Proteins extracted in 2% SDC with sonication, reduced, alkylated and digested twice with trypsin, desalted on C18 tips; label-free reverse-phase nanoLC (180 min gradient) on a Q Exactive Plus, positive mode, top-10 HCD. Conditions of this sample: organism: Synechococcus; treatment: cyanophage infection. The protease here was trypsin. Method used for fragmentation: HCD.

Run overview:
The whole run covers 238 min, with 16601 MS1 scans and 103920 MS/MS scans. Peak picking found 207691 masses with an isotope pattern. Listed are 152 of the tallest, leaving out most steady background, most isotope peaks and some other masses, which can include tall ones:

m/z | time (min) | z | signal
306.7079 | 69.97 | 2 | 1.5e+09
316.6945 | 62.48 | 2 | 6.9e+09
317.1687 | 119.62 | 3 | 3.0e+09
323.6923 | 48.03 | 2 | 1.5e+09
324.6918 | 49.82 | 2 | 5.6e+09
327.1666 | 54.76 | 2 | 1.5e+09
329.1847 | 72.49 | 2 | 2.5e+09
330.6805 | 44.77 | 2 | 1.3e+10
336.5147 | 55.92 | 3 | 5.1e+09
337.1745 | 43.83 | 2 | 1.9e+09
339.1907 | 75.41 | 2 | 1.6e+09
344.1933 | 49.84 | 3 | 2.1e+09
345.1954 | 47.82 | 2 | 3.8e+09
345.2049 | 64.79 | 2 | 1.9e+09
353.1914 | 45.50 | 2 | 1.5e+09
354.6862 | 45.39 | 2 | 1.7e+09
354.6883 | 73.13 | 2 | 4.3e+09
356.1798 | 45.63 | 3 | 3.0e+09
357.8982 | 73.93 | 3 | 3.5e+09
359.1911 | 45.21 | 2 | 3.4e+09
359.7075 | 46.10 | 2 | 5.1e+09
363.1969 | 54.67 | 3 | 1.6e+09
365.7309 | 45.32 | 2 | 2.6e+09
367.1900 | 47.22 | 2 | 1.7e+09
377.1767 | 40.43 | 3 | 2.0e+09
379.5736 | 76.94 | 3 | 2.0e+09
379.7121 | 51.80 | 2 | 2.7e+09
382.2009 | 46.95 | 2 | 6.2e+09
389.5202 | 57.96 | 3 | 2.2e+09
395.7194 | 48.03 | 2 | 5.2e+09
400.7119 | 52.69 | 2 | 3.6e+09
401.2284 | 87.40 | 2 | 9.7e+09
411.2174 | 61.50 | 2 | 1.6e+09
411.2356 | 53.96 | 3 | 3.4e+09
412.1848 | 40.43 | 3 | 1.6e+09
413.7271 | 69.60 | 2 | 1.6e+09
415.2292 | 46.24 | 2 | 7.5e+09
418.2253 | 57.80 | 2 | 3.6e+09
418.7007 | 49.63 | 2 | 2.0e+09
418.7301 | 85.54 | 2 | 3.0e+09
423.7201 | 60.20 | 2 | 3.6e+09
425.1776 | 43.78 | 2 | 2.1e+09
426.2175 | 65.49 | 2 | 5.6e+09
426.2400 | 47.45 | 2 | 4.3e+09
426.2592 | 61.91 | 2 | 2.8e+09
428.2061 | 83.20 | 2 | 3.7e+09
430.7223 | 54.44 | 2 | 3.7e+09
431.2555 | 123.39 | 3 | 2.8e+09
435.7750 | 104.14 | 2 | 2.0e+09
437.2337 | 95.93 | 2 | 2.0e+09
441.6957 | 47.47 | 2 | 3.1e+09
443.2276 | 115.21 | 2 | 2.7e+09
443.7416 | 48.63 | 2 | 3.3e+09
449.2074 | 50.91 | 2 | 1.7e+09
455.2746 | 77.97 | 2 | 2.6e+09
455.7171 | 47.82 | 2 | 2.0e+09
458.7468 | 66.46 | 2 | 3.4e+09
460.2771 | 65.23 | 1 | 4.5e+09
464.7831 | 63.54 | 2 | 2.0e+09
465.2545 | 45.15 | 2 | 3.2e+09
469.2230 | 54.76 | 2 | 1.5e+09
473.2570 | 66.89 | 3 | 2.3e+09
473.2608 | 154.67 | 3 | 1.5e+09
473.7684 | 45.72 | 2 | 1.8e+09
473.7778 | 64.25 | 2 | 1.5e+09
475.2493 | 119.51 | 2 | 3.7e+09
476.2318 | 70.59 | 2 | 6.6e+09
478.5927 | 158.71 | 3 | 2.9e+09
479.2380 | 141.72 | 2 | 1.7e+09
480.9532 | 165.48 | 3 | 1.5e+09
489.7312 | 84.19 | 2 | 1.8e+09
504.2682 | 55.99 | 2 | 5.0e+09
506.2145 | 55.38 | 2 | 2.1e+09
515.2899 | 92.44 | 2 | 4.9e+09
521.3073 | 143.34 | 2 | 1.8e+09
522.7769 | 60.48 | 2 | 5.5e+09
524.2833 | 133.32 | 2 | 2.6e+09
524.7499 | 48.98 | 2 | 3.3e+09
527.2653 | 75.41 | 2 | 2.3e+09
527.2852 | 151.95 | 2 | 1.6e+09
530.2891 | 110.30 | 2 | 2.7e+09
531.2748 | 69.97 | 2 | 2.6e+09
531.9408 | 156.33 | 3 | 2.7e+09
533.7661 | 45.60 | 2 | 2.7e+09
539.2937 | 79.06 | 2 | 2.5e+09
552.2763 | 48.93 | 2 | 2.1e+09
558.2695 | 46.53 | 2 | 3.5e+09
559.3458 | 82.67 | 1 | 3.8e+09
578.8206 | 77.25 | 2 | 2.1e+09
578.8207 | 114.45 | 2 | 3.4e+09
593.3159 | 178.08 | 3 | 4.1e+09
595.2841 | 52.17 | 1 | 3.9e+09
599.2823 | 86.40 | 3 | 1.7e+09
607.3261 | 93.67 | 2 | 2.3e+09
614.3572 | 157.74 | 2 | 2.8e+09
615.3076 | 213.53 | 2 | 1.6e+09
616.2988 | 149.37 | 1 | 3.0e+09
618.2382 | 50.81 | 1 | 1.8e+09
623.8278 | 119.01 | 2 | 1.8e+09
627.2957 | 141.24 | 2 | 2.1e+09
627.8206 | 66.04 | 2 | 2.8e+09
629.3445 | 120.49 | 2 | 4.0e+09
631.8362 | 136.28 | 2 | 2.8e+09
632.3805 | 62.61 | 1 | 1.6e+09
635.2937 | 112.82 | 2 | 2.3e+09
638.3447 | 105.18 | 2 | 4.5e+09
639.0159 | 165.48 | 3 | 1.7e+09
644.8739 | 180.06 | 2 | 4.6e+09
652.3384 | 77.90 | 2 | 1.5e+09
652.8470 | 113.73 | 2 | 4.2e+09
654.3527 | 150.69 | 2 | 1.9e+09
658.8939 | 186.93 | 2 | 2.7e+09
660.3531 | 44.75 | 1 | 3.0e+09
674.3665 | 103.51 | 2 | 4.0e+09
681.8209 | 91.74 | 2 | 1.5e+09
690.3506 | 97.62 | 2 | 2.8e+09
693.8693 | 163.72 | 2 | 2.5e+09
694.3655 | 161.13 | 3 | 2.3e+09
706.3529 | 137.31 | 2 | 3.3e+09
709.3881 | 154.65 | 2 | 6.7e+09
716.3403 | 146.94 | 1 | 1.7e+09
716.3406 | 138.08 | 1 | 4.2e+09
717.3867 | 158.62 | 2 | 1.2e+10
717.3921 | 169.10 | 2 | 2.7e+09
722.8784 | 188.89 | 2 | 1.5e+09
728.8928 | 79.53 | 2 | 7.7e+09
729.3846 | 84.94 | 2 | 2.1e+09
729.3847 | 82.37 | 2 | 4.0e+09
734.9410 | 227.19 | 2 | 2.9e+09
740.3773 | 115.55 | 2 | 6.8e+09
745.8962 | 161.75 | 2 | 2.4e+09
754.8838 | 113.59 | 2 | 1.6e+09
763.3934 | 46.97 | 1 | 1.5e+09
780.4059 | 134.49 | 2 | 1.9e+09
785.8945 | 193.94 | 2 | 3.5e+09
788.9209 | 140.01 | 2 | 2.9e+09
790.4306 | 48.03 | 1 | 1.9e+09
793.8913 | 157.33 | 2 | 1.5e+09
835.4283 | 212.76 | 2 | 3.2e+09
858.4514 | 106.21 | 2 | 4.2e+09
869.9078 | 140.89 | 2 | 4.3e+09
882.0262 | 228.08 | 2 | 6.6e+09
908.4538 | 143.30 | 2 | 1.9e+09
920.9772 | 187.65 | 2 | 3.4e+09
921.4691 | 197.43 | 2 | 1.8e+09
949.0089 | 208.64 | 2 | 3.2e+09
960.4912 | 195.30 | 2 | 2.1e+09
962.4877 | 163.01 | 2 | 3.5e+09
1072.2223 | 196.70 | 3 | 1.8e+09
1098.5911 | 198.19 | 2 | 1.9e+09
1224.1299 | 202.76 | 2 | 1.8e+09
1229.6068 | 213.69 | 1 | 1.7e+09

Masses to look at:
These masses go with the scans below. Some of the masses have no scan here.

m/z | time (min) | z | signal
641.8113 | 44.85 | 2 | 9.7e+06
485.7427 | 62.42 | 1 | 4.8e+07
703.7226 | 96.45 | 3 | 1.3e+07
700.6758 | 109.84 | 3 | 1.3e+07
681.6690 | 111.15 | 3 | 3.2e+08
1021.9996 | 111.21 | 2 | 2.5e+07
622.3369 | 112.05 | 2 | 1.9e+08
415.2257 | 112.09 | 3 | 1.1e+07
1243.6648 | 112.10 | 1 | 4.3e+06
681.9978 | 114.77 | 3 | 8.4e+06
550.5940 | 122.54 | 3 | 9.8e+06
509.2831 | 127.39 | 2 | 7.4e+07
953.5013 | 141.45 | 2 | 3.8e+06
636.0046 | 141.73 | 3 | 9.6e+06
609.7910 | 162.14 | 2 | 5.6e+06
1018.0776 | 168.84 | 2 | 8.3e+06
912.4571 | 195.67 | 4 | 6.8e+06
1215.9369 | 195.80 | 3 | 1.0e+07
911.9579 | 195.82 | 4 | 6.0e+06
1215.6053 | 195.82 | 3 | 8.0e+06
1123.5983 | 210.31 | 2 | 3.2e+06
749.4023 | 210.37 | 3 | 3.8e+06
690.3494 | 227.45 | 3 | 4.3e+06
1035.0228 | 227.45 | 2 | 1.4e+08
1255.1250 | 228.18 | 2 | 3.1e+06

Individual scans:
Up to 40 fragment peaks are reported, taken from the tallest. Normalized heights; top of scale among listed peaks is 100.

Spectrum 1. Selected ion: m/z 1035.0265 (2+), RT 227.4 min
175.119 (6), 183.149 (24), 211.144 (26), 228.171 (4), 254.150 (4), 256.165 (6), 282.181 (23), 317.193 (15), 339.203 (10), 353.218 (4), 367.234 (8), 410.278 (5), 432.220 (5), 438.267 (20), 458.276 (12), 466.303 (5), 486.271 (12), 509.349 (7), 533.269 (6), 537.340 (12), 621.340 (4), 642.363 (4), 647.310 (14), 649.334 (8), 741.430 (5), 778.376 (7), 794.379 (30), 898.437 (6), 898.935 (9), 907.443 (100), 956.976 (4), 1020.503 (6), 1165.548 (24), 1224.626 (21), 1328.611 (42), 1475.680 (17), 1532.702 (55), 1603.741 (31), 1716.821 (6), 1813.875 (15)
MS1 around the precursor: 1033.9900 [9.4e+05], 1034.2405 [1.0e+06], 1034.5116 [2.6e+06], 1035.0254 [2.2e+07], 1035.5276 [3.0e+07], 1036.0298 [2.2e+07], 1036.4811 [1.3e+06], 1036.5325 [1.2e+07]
Leading candidate: VGVPLAGFYEEIFNTDAAR
How sure: near certain
Ion assignments:
175.119 6 y1
183.149 24 PL-28 internal
211.144 26 PL internal
228.171 4 a3
254.150 4 GVP internal
256.165 6 b3
282.181 23 PLA internal
317.193 15 y3
339.203 10 PLAG internal
353.218 4 b4
367.234 8 GVPL internal
410.278 5 n/a
432.220 5 y4
438.267 20 n/a
458.276 12 n/a
466.303 5 b5
486.271 12 PLAGF internal
509.349 7 n/a
533.269 6 y5
537.340 12 b6
621.340 4 n/a
642.363 4 n/a
647.310 14 y6
649.334 8 PLAGFY internal
741.430 5 b8
778.376 7 n/a
794.379 30 y7
898.437 6 y16-18(2+)
898.935 9 y16-17(2+)
907.443 100 y16(2+)
956.976 4 y17(2+)
1020.503 6 n/a
1165.548 24 y10
1224.626 21 n/a
1328.611 42 y11
1475.680 17 y12
1532.702 55 y13
1603.741 31 y14
1716.821 6 y15
1813.875 15 y16

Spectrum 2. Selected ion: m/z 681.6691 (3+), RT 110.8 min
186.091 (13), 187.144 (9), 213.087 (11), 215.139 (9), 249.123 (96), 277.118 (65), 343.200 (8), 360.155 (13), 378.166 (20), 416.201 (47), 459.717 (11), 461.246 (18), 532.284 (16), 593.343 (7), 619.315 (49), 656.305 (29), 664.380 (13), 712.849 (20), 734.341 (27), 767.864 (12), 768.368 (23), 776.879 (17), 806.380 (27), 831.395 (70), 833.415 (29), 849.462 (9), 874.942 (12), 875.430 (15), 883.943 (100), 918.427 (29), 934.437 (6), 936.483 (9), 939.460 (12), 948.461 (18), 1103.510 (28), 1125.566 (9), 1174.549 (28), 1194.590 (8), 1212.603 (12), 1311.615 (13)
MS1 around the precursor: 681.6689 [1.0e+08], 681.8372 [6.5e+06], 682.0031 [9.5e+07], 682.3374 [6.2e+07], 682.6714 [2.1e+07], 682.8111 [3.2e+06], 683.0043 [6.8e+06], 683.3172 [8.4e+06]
Leading candidate: FETLQLHAGQSPDSATNAR
How sure: near certain
Ion assignments:
186.091 13 n/a
187.144 9 TL-28 internal
213.087 11 PD internal
215.139 9 TL internal
249.123 96 a2
277.118 65 b2
343.200 8 TLQ internal
360.155 13 b3-18
378.166 20 b3
416.201 47 y8(2+)
459.717 11 y9(2+)
461.246 18 y4
532.284 16 y5
593.343 7 n/a
619.315 49 b5
656.305 29 y13(2+)
664.380 13 n/a
712.849 20 b13(2+)
734.341 27 y7
767.864 12 y15-18(2+)
768.368 23 y15-17(2+)
776.879 17 y15(2+)
806.380 27 n/a
831.395 70 y8
833.415 29 y16(2+)
849.462 9 n/a
874.942 12 y17-18(2+)
875.430 15 y17-17(2+)
883.943 100 y17(2+)
918.427 29 y9
934.437 6 n/a
936.483 9 n/a
939.460 12 y18-18(2+)
948.461 18 y18(2+)
1103.510 28 y11
1125.566 9 b10
1174.549 28 y12
1194.590 8 b11-18
1212.603 12 b11
1311.615 13 y13

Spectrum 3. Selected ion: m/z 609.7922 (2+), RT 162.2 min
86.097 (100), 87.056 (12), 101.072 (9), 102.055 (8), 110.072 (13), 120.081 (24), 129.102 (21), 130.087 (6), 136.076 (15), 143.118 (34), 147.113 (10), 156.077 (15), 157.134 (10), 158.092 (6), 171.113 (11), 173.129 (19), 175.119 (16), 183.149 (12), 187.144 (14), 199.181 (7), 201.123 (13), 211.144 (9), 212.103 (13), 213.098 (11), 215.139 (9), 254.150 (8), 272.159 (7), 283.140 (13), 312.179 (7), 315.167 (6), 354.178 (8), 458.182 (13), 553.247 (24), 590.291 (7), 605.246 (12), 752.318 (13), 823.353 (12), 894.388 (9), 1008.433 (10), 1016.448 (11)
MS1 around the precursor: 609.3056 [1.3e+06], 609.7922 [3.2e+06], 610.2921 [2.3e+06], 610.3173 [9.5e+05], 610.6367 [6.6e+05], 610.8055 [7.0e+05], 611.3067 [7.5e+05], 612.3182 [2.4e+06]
Leading candidate: LPNAAFFGGMGH
How sure: near certain
Ion assignments:
86.097 100 imm. L/I
87.056 12 imm. N
101.072 9 n/a
102.055 8 n/a
110.072 13 imm. H
120.081 24 imm. F
129.102 21 n/a
130.087 6 n/a
136.076 15 n/a
143.118 34 n/a
147.113 10 n/a
156.077 15 y1
157.134 10 n/a
158.092 6 n/a
171.113 11 n/a
173.129 19 n/a
175.119 16 n/a
183.149 12 a2
187.144 14 n/a
199.181 7 n/a
201.123 13 n/a
211.144 9 b2
212.103 13 PN internal
213.098 11 y2
215.139 9 n/a
254.150 8 n/a
272.159 7 n/a
283.140 13 PNA internal
312.179 7 n/a
315.167 6 n/a
354.178 8 PNAA internal
458.182 13 y5
553.247 24 y11(2+)
590.291 7 n/a
605.246 12 y6
752.318 13 y7
823.353 12 y8
894.388 9 y9
1008.433 10 y10
1016.448 11 n/a

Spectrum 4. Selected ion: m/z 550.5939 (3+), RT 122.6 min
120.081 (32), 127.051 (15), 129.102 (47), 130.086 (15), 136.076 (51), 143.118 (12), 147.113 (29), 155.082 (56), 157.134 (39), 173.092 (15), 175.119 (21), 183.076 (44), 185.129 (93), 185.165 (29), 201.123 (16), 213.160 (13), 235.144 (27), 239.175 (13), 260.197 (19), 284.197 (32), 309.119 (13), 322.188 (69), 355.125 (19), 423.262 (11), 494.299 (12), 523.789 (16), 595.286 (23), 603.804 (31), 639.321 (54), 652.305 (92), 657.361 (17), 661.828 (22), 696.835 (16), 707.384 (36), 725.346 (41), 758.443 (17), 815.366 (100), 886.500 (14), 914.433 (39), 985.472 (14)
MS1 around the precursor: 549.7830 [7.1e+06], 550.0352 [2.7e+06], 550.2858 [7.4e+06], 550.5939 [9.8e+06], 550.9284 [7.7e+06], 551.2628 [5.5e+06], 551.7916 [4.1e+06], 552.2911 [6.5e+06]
Leading candidate: EAGDAC[Carbamidomethyl]FNKYAYLK
How sure: near certain
Ion assignments:
120.081 32 imm. F
127.051 15 n/a
129.102 47 y1-18
130.086 15 y1-17
136.076 51 imm. Y
143.118 12 n/a
147.113 29 y1
155.082 56 n/a
157.134 39 n/a
173.092 15 a2
175.119 21 n/a
183.076 44 b2-18
185.129 93 n/a
185.165 29 n/a
201.123 16 n/a
213.160 13 n/a
235.144 27 n/a
239.175 13 n/a
260.197 19 y2
284.197 32 n/a
309.119 13 n/a
322.188 69 n/a
355.125 19 b4-18
423.262 11 y3
494.299 12 y4
523.789 16 y8(2+)
595.286 23 y9-17(2+)
603.804 31 y9(2+)
639.321 54 y10(2+)
652.305 92 n/a
657.361 17 y5
661.828 22 n/a
696.835 16 y11(2+)
707.384 36 n/a
725.346 41 y12(2+)
758.443 17 n/a
815.366 100 n/a
886.500 14 n/a
914.433 39 n/a
985.472 14 n/a

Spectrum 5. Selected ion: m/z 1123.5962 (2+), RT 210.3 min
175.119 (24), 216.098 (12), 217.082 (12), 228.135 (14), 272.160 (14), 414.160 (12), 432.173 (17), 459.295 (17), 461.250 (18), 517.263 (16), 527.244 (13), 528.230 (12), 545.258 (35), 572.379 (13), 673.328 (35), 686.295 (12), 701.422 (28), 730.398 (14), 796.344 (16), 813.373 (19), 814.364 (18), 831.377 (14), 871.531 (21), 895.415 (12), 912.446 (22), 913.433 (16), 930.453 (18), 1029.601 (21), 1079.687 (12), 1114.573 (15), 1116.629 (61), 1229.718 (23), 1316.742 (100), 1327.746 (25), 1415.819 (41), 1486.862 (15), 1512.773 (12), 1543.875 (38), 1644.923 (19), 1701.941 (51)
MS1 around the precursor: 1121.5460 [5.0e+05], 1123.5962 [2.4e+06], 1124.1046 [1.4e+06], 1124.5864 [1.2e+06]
Leading candidate: SETNLGTGAVSISSAAVELAQLK
How sure: near certain
Ion assignments:
175.119 24 n/a
216.098 12 TN internal
217.082 12 b2
228.135 14 NL internal
272.160 14 LGT internal
414.160 12 b4-18
432.173 17 b4
459.295 17 y4
461.250 18 n/a
517.263 16 a5
527.244 13 b5-18
528.230 12 b5-17
545.258 35 b5
572.379 13 y5
673.328 35 n/a
686.295 12 b7-17
701.422 28 y6
730.398 14 n/a
796.344 16 n/a
813.373 19 b9-18
814.364 18 b9-17
831.377 14 b9
871.531 21 y8
895.415 12 n/a
912.446 22 b10-18
913.433 16 b10-17
930.453 18 b10
1029.601 21 y10
1079.687 12 n/a
1114.573 15 n/a
1116.629 61 y11
1229.718 23 y12
1316.742 100 y13
1327.746 25 n/a
1415.819 41 y14
1486.862 15 y15
1512.773 12 n/a
1543.875 38 y16
1644.923 19 y17
1701.941 51 y18

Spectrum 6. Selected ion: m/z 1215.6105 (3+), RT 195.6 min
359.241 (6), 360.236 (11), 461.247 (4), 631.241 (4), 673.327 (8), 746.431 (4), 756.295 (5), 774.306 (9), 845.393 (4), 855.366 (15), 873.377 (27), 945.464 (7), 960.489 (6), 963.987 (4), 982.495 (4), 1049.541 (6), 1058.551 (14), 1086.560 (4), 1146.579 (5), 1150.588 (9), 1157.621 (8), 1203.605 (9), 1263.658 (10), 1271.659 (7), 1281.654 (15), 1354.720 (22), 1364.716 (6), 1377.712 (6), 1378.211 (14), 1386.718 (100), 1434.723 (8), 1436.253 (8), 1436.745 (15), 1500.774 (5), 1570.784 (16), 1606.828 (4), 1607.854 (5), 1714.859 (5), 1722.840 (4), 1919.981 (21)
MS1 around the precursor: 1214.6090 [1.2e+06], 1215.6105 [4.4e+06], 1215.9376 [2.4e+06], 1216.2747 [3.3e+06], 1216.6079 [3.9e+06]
Leading candidate: ELEGGC[Carbamidomethyl]QVPIGVNSQINNEELTLTGM[Oxidation]VASLDGKR
How sure: very likely
Ion assignments:
359.241 6 n/a
360.236 11 y3
461.247 4 n/a
631.241 4 n/a
673.327 8 n/a
746.431 4 n/a
756.295 5 b7-18
774.306 9 b7
845.393 4 n/a
855.366 15 b8-18
873.377 27 b8
945.464 7 n/a
960.489 6 n/a
963.987 4 n/a
982.495 4 y18(2+)
1049.541 6 y10
1058.551 14 n/a
1086.560 4 n/a
1146.579 5 y21(2+)
1150.588 9 y11
1157.621 8 n/a
1203.605 9 y22(2+)
1263.658 10 y12
1271.659 7 n/a
1281.654 15 y24(2+)
1354.720 22 y26-64(2+)
1364.716 6 y13
1377.712 6 y26-18(2+)
1378.211 14 y26-17(2+)
1386.718 100 y26(2+)
1434.723 8 n/a
1436.253 8 y27(2+)
1436.745 15 y27(2+) M+1
1500.774 5 n/a
1570.784 16 n/a
1606.828 4 y15
1607.854 5 n/a
1714.859 5 n/a
1722.840 4 n/a
1919.981 21 n/a

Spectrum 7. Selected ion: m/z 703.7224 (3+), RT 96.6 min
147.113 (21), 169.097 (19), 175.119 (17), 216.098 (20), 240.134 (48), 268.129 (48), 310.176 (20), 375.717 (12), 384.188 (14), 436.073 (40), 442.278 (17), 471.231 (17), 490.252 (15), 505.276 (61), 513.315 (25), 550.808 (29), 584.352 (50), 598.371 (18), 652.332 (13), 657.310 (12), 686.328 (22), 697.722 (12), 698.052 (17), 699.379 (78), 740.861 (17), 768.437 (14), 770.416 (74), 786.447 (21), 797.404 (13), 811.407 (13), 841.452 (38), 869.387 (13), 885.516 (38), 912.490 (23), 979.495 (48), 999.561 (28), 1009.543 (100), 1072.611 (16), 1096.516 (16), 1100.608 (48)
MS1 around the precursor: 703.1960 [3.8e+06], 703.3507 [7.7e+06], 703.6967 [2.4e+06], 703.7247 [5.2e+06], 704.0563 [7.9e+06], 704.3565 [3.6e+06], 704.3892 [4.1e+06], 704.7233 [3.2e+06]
Leading candidate: LRGTAVTSVNTPAAAN[Deamidated]AAPVAR
How sure: near certain
Ion assignments:
147.113 21 n/a
169.097 19 PA internal
175.119 17 y1
216.098 20 NT internal
240.134 48 PAA internal
268.129 48 n/a
310.176 20 n/a
375.717 12 n/a
384.188 14 NTPA internal
436.073 40 n/a
442.278 17 y4
471.231 17 n/a
490.252 15 n/a
505.276 61 y11(2+)
513.315 25 y5
550.808 29 b11(2+)
584.352 50 y6
598.371 18 b6
652.332 13 n/a
657.310 12 n/a
686.328 22 n/a
697.722 12 precursor-18(3+)
698.052 17 precursor-18(3+) M+1
699.379 78 y7
740.861 17 n/a
768.437 14 b8-18
770.416 74 y8
786.447 21 b8
797.404 13 n/a
811.407 13 n/a
841.452 38 y9
869.387 13 n/a
885.516 38 b9
912.490 23 y10
979.495 48 n/a
999.561 28 b10
1009.543 100 y11
1072.611 16 a11
1096.516 16 n/a
1100.608 48 b11

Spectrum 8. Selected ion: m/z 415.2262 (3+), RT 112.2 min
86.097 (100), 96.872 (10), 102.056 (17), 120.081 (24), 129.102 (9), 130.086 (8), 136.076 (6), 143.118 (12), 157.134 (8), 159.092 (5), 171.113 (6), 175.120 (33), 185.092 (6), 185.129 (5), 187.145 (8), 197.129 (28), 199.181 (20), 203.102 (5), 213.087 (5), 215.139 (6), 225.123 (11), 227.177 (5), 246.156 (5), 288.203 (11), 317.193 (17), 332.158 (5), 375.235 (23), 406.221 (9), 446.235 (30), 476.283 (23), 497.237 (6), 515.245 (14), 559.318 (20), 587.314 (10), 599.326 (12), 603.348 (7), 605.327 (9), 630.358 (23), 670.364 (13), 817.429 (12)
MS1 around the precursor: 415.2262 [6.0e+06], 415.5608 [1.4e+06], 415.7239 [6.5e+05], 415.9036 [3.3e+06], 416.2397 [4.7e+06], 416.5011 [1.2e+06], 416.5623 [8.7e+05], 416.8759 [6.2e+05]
Leading candidate: QASEVVALEAAR
How sure: near certain
Ion assignments:
86.097 100 imm. L/I
96.872 10 n/a
102.056 17 imm. E
120.081 24 n/a
129.102 9 n/a
130.086 8 n/a
136.076 6 n/a
143.118 12 VA-28 internal
157.134 8 AL-28 internal
159.092 5 n/a
171.113 6 VA internal
175.120 33 y1
185.092 6 n/a
185.129 5 AL internal
187.145 8 n/a
197.129 28 n/a
199.181 20 n/a
203.102 5 n/a
213.087 5 n/a
215.139 6 n/a
225.123 11 n/a
227.177 5 n/a
246.156 5 y2
288.203 11 n/a
317.193 17 y3
332.158 5 n/a
375.235 23 n/a
406.221 9 n/a
446.235 30 y4
476.283 23 n/a
497.237 6 b5-18
515.245 14 b5
559.318 20 y5
587.314 10 n/a
599.326 12 n/a
603.348 7 n/a
605.327 9 n/a
630.358 23 y6
670.364 13 n/a
817.429 12 n/a

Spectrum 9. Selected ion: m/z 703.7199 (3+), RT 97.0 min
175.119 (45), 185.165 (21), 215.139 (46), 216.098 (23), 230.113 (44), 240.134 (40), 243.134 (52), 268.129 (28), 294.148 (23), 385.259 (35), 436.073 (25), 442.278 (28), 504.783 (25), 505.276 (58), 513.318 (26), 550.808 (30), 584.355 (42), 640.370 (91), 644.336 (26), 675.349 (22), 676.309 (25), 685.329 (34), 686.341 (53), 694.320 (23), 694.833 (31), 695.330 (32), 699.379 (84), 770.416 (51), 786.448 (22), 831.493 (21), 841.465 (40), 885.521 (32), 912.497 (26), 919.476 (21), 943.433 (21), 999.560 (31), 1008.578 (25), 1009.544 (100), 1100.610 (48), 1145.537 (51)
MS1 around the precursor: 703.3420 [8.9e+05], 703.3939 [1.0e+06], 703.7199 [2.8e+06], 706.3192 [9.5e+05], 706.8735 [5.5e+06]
The same precursor as scan 7 and at about the same time. Recurring here: that scan's y4, y5, y6, y7, y8, y10, y11 and y11(2+).
Leading candidate: LRGTAVTSVNTPAAAN[Deamidated]AAPVAR
How sure: near certain
Ion assignments:
175.119 45 y1
185.165 21 n/a
215.139 46 n/a
216.098 23 NT internal
230.113 44 GTA internal
240.134 40 PAA internal
243.134 52 n/a
268.129 28 n/a
294.148 23 n/a
385.259 35 n/a
436.073 25 n/a
442.278 28 y4
504.783 25 n/a
505.276 58 y11(2+)
513.318 26 y5
550.808 30 b11(2+)
584.355 42 y6
640.370 91 n/a
644.336 26 n/a
675.349 22 n/a
676.309 25 n/a
685.329 34 n/a
686.341 53 n/a
694.320 23 n/a
694.833 31 n/a
695.330 32 n/a
699.379 84 y7
770.416 51 y8
786.448 22 b8
831.493 21 n/a
841.465 40 n/a
885.521 32 b9
912.497 26 y10
919.476 21 n/a
943.433 21 n/a
999.560 31 b10
1008.578 25 n/a
1009.544 100 y11
1100.610 48 b11
1145.537 51 n/a

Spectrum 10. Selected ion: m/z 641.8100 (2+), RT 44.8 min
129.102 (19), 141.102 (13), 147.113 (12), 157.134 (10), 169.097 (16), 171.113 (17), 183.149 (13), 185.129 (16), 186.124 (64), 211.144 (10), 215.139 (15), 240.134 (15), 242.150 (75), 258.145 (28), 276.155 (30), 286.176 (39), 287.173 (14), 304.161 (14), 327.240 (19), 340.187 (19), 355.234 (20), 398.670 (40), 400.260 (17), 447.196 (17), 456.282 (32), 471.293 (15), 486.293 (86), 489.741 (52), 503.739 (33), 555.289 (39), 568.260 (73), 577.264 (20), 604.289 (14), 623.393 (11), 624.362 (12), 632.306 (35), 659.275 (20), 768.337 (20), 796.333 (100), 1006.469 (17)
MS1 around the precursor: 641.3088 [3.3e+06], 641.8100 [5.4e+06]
Leading candidate: none found

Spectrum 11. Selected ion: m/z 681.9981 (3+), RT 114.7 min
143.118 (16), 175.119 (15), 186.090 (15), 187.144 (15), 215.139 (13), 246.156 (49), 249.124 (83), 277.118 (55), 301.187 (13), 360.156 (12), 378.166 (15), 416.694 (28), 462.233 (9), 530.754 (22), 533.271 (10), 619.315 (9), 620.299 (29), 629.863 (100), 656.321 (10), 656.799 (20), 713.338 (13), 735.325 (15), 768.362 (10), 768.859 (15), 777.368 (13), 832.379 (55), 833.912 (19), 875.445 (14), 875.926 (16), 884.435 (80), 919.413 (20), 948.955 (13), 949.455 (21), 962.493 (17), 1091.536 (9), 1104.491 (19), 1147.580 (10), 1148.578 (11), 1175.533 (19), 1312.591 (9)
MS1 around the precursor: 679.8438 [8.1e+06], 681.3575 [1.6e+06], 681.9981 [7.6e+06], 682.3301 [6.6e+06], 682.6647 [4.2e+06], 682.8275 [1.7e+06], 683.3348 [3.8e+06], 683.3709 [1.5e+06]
Compared with scan 2, this peptide measures about 0.99 Da heavier. Shared peaks include scan 2's b2, b3 and b5. Moved by the same mass, divided by the ion's charge: that scan's y4 to 462.233, y5 to 533.271, y7 to 735.325, y8 to 832.379, y8(2+) to 416.694.
Leading candidate: FETLQLHAGQSPDSATN[Deamidated]AR
How sure: near certain
Ion assignments:
143.118 16 n/a
175.119 15 y1
186.090 15 n/a
187.144 15 TL-28 internal
215.139 13 TL internal
246.156 49 y2
249.124 83 a2
277.118 55 b2
301.187 13 n/a
360.156 12 b3-18
378.166 15 b3
416.694 28 y8(2+)
462.233 9 y4
530.754 22 n/a
533.271 10 y5
619.315 9 b5
620.299 29 y6
629.863 100 n/a
656.321 10 n/a
656.799 20 y13(2+)
713.338 13 y14(2+)
735.325 15 y7
768.362 10 y15-18(2+)
768.859 15 y15-17(2+)
777.368 13 y15(2+)
832.379 55 y8
833.912 19 y16(2+)
875.445 14 n/a
875.926 16 y17-17(2+)
884.435 80 y17(2+)
919.413 20 y9
948.955 13 y18(2+)
949.455 21 y18(2+) M+1
962.493 17 n/a
1091.536 9 n/a
1104.491 19 y11
1147.580 10 n/a
1148.578 11 n/a
1175.533 19 y12
1312.591 9 y13

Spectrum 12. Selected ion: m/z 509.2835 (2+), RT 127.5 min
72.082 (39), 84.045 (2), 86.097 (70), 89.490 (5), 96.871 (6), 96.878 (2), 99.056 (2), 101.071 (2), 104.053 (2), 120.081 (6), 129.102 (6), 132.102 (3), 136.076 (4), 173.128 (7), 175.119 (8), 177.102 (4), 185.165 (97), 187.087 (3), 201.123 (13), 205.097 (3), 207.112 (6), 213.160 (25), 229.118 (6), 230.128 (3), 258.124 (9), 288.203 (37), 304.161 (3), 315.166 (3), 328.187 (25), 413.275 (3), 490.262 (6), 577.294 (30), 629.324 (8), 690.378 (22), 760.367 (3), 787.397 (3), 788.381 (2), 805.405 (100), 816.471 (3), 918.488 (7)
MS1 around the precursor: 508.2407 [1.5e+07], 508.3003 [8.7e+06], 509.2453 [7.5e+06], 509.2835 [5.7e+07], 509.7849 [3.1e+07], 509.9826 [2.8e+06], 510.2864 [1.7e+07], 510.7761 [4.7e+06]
Leading candidate: VIDISSDLR
How sure: near certain
Ion assignments:
72.082 39 imm. V
84.045 2 n/a
86.097 70 imm. L/I
89.490 5 n/a
96.871 6 n/a
96.878 2 n/a
99.056 2 n/a
101.071 2 n/a
104.053 2 n/a
120.081 6 n/a
129.102 6 n/a
132.102 3 n/a
136.076 4 n/a
173.128 7 IS-28 internal
175.119 8 y1
177.102 4 n/a
185.165 97 a2
187.087 3 n/a
201.123 13 IS internal
205.097 3 n/a
207.112 6 n/a
213.160 25 b2
229.118 6 ID internal
230.128 3 n/a
258.124 9 n/a
288.203 37 y2
304.161 3 n/a
315.166 3 n/a
328.187 25 b3
413.275 3 n/a
490.262 6 y4
577.294 30 y5
629.324 8 n/a
690.378 22 y6
760.367 3 n/a
787.397 3 y7-18
788.381 2 y7-17
805.405 100 y7
816.471 3 n/a
918.488 7 y8

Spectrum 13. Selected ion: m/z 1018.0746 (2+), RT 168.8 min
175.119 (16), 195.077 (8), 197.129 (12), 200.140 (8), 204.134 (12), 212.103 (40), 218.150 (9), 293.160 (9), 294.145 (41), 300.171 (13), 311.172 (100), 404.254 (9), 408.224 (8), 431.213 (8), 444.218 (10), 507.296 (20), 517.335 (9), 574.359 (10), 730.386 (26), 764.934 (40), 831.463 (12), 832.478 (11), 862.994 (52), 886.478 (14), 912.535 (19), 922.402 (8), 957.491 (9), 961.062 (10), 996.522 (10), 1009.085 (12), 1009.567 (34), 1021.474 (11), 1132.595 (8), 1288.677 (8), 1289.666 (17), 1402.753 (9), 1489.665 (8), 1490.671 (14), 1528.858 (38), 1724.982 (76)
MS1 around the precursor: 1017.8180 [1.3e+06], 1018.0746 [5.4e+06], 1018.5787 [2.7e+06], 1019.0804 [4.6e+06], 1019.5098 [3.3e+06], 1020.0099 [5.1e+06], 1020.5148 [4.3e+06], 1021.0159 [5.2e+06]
Leading candidate: unassigned

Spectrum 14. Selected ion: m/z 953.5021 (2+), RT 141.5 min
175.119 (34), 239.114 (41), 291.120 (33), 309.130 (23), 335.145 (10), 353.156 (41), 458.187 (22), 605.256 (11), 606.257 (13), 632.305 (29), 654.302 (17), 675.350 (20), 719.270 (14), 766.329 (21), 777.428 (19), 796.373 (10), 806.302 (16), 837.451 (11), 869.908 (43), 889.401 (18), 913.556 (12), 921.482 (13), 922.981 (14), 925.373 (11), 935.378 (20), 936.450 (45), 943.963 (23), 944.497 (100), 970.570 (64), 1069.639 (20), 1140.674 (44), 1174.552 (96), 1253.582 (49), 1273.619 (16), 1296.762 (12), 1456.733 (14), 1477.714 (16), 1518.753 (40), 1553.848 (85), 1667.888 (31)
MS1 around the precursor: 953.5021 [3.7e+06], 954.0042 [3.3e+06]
Leading candidate: HTNPC[Carbamidomethyl]GVAVGPVVASALTR
How sure: very likely
Ion assignments:
175.119 34 y1
239.114 41 b2
291.120 33 n/a
309.130 23 n/a
335.145 10 b3-18
353.156 41 b3
458.187 22 n/a
605.256 11 n/a
606.257 13 n/a
632.305 29 n/a
654.302 17 n/a
675.350 20 n/a
719.270 14 n/a
766.329 21 b7
777.428 19 y16(2+)
796.373 10 n/a
806.302 16 n/a
837.451 11 n/a
869.908 43 n/a
889.401 18 n/a
913.556 12 y9
921.482 13 n/a
922.981 14 n/a
925.373 11 n/a
935.378 20 n/a
936.450 45 n/a
943.963 23 n/a
944.497 100 precursor-18(2+)
970.570 64 y10
1069.639 20 y11
1140.674 44 y12
1174.552 96 n/a
1253.582 49 n/a
1273.619 16 n/a
1296.762 12 y14
1456.733 14 n/a
1477.714 16 n/a
1518.753 40 n/a
1553.848 85 y16
1667.888 31 y17

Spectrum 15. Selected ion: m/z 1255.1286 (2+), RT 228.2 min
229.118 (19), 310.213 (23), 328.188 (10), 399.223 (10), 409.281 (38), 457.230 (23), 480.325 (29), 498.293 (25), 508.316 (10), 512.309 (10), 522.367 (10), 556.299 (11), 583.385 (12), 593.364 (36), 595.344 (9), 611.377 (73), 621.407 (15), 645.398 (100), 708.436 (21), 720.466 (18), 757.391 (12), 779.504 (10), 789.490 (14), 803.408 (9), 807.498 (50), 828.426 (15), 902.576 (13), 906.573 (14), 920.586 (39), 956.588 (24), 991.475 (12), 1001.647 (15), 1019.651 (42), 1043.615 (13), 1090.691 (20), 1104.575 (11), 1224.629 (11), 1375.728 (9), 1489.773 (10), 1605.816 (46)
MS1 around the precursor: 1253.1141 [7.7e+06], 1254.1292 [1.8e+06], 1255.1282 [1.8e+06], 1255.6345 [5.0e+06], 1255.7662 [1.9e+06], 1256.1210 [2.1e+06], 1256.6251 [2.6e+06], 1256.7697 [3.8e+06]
Leading candidate: FLAADPAAAYITGQVLQVDGGMVMA
How sure: toss-up
Ion assignments:
229.118 19 n/a
310.213 23 n/a
328.188 10 n/a
399.223 10 n/a
409.281 38 n/a
457.230 23 n/a
480.325 29 n/a
498.293 25 n/a
508.316 10 n/a
512.309 10 n/a
522.367 10 n/a
556.299 11 n/a
583.385 12 n/a
593.364 36 n/a
595.344 9 n/a
611.377 73 n/a
621.407 15 n/a
645.398 100 n/a
708.436 21 n/a
720.466 18 n/a
757.391 12 b8
779.504 10 n/a
789.490 14 n/a
803.408 9 n/a
807.498 50 n/a
828.426 15 b9
902.576 13 n/a
906.573 14 n/a
920.586 39 n/a
956.588 24 n/a
991.475 12 n/a
1001.647 15 n/a
1019.651 42 n/a
1043.615 13 n/a
1090.691 20 n/a
1104.575 11 b11
1224.629 11 n/a
1375.728 9 n/a
1489.773 10 b15
1605.816 46 n/a

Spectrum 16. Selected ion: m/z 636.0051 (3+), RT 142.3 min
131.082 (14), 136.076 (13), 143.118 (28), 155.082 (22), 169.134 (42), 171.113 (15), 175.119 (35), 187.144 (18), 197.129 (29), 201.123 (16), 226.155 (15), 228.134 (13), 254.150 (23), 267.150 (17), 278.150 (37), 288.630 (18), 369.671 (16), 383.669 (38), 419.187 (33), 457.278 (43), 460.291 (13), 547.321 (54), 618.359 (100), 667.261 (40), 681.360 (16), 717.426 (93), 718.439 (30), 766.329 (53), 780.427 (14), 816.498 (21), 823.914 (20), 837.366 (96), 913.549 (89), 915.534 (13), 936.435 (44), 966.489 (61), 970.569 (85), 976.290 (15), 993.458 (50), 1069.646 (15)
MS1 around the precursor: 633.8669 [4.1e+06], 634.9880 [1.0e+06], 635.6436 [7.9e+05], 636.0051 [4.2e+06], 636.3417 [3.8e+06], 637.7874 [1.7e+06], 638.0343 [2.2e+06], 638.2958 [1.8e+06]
Same neutral mass as scan 14, in a different charge state. Recurring here: scan 14's b7, y1, y9, y10 and y11.
Leading candidate: HTNPC[Carbamidomethyl]GVAVGPVVASALTR
How sure: near certain
Ion assignments:
131.082 14 n/a
136.076 13 n/a
143.118 28 VA-28 internal
155.082 22 GP internal
169.134 42 PV-28 internal
171.113 15 VA internal
175.119 35 y1
187.144 18 n/a
197.129 29 PV internal
201.123 16 n/a
226.155 15 n/a
228.134 13 GVA internal
254.150 23 VGP internal
267.150 17 n/a
278.150 37 n/a
288.630 18 n/a
369.671 16 n/a
383.669 38 b7(2+)
419.187 33 b8(2+)
457.278 43 y9(2+)
460.291 13 y4
547.321 54 y5
618.359 100 y6
667.261 40 b6
681.360 16 n/a
717.426 93 y7
718.439 30 n/a
766.329 53 b7
780.427 14 n/a
816.498 21 y8
823.914 20 n/a
837.366 96 b8
913.549 89 y9
915.534 13 n/a
936.435 44 b9
966.489 61 n/a
970.569 85 y10
976.290 15 n/a
993.458 50 b10
1069.646 15 y11

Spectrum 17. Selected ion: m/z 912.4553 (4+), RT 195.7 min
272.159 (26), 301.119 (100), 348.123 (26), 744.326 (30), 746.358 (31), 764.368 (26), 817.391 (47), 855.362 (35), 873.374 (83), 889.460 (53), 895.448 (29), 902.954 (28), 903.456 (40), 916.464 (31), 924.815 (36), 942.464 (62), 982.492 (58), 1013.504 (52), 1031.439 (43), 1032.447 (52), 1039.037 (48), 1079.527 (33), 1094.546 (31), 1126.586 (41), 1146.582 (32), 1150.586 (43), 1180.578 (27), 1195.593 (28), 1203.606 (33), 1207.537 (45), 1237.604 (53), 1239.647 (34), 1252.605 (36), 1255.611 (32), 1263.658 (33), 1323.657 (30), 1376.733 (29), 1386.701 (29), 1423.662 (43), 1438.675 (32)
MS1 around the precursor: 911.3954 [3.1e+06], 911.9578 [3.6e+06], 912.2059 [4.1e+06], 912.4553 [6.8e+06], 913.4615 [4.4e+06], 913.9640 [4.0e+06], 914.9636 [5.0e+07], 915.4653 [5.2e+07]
Leading candidate: ELEGGC[Carbamidomethyl]QVPIGVNSQINNEELTLTGM[Oxidation]VASLDGKR selected as M+2
How sure: toss-up
Ion assignments:
272.159 26 LTG internal
301.119 100 n/a
348.123 26 n/a
744.326 30 n/a
746.358 31 n/a
764.368 26 n/a
817.391 47 n/a
855.362 35 b8-18
873.374 83 b8
889.460 53 n/a
895.448 29 n/a
902.954 28 n/a
903.456 40 n/a
916.464 31 y17-18(2+)
924.815 36 y26(3+)
942.464 62 n/a
982.492 58 y18(2+)
1013.504 52 n/a
1031.439 43 n/a
1032.447 52 n/a
1039.037 48 y19(2+)
1079.527 33 n/a
1094.546 31 y20-17(2+)
1126.586 41 n/a
1146.582 32 y21(2+)
1150.586 43 y11
1180.578 27 n/a
1195.593 28 n/a
1203.606 33 y22(2+)
1207.537 45 n/a
1237.604 53 n/a
1239.647 34 n/a
1252.605 36 n/a
1255.611 32 n/a
1263.658 33 y12
1323.657 30 n/a
1376.733 29 n/a
1386.701 29 y26(2+)
1423.662 43 b14-17
1438.675 32 n/a

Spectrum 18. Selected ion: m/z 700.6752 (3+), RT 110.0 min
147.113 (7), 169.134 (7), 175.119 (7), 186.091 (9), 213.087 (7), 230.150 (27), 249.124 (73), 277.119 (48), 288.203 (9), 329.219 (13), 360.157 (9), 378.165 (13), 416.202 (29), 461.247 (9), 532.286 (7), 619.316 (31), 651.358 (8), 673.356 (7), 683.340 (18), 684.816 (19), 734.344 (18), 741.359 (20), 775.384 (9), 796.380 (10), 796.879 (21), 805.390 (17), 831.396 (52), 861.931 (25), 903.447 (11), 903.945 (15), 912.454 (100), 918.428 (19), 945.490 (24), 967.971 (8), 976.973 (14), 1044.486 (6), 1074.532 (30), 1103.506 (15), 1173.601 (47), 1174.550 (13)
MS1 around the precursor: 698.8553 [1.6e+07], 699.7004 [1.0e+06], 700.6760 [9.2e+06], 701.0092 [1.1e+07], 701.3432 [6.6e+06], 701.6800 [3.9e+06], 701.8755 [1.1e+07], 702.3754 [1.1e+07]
Compared with scan 2, this peptide measures about 57.02 Da heavier. Shared peaks include scan 2's y4, y5, y7, y8, y8(2+), y9, y11 and y12. Shifted by that mass, divided by the ion's charge: that scan's b13(2+) to 741.359, y13(2+) to 684.816, y15(2+) to 805.390, y16(2+) to 861.931, y17(2+) to 912.454.
Leading candidate: FETLQLH[Carbamidomethyl]AGQSPDSATNAR
How sure: very likely
Ion assignments:
147.113 7 n/a
169.134 7 n/a
175.119 7 y1
186.091 9 n/a
213.087 7 PD internal
230.150 27 n/a
249.124 73 a2
277.119 48 b2
288.203 9 n/a
329.219 13 n/a
360.157 9 b3-18
378.165 13 b3
416.202 29 y8(2+)
461.247 9 y4
532.286 7 y5
619.316 31 n/a
651.358 8 n/a
673.356 7 n/a
683.340 18 n/a
684.816 19 y13(2+)
734.344 18 y7
741.359 20 b13(2+)
775.384 9 n/a
796.380 10 y15-18(2+)
796.879 21 y15-17(2+)
805.390 17 y15(2+)
831.396 52 y8
861.931 25 y16(2+)
903.447 11 y17-18(2+)
903.945 15 y17-17(2+)
912.454 100 y17(2+)
918.428 19 y9
945.490 24 n/a
967.971 8 y18-18(2+)
976.973 14 y18(2+)
1044.486 6 n/a
1074.532 30 n/a
1103.506 15 y11
1173.601 47 n/a
1174.550 13 y12

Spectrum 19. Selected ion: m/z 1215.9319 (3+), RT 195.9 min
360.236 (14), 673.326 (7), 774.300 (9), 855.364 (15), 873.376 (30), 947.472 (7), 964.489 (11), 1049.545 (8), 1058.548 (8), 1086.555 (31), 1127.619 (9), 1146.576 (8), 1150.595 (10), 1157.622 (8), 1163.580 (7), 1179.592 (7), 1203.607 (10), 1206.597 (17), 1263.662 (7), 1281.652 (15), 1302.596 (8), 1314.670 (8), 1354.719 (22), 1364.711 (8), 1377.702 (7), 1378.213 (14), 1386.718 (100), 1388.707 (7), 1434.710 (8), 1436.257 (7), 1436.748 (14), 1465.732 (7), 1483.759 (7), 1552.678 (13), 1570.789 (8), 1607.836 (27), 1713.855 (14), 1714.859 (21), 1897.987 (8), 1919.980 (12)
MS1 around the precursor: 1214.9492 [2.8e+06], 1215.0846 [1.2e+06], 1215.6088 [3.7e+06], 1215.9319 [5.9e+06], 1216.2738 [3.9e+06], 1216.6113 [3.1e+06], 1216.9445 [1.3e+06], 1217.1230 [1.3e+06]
Leading candidate: ELEGGC[Carbamidomethyl]QVPIGVNSQINNEELTLTGM[Oxidation]VASLDGKR selected as M+1
How sure: very likely
Ion assignments:
360.236 14 y3
673.326 7 n/a
774.300 9 b7
855.364 15 b8-18
873.376 30 b8
947.472 7 n/a
964.489 11 n/a
1049.545 8 y10
1058.548 8 n/a
1086.555 31 n/a
1127.619 9 n/a
1146.576 8 y21(2+)
1150.595 10 y11
1157.622 8 n/a
1163.580 7 n/a
1179.592 7 n/a
1203.607 10 y22(2+)
1206.597 17 n/a
1263.662 7 y12
1281.652 15 y24(2+)
1302.596 8 n/a
1314.670 8 n/a
1354.719 22 y26-64(2+)
1364.711 8 y13
1377.702 7 y26-18(2+)
1378.213 14 y26-17(2+)
1386.718 100 y26(2+)
1388.707 7 n/a
1434.710 8 n/a
1436.257 7 y27(2+)
1436.748 14 y27(2+) M+1
1465.732 7 n/a
1483.759 7 n/a
1552.678 13 n/a
1570.789 8 n/a
1607.836 27 n/a
1713.855 14 n/a
1714.859 21 n/a
1897.987 8 n/a
1919.980 12 n/a

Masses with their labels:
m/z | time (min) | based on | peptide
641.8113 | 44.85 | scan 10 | unknown
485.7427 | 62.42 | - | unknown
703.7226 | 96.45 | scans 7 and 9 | LRGTAVTSVNTPAAAN[Deamidated]AAPVAR
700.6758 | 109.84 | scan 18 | FETLQLH[Carbamidomethyl]AGQSPDSATNAR
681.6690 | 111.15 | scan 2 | FETLQLHAGQSPDSATNAR
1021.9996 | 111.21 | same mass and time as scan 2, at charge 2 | FETLQLHAGQSPDSATNAR
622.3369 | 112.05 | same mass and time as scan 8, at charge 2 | QASEVVALEAAR
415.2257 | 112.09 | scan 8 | QASEVVALEAAR
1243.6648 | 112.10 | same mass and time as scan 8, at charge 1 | QASEVVALEAAR
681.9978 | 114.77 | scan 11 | FETLQLHAGQSPDSATN[Deamidated]AR
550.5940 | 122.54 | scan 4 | EAGDAC[Carbamidomethyl]FNKYAYLK
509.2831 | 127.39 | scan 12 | VIDISSDLR
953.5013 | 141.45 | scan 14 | HTNPC[Carbamidomethyl]GVAVGPVVASALTR
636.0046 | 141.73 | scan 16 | HTNPC[Carbamidomethyl]GVAVGPVVASALTR
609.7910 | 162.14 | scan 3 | LPNAAFFGGMGH
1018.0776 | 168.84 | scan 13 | unknown
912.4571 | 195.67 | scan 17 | ELEGGC[Carbamidomethyl]QVPIGVNSQINNEELTLTGM[Oxidation]VASLDGKR selected as M+2 (uncertain)
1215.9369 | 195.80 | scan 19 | ELEGGC[Carbamidomethyl]QVPIGVNSQINNEELTLTGM[Oxidation]VASLDGKR selected as M+1
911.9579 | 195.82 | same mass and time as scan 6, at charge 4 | ELEGGC[Carbamidomethyl]QVPIGVNSQINNEELTLTGM[Oxidation]VASLDGKR
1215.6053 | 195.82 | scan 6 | ELEGGC[Carbamidomethyl]QVPIGVNSQINNEELTLTGM[Oxidation]VASLDGKR
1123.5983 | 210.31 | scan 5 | SETNLGTGAVSISSAAVELAQLK
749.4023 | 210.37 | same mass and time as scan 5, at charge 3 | SETNLGTGAVSISSAAVELAQLK
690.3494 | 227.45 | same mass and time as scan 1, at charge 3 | VGVPLAGFYEEIFNTDAAR
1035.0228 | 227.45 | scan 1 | VGVPLAGFYEEIFNTDAAR
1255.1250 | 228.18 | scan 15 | FLAADPAAAYITGQVLQVDGGMVMA (uncertain)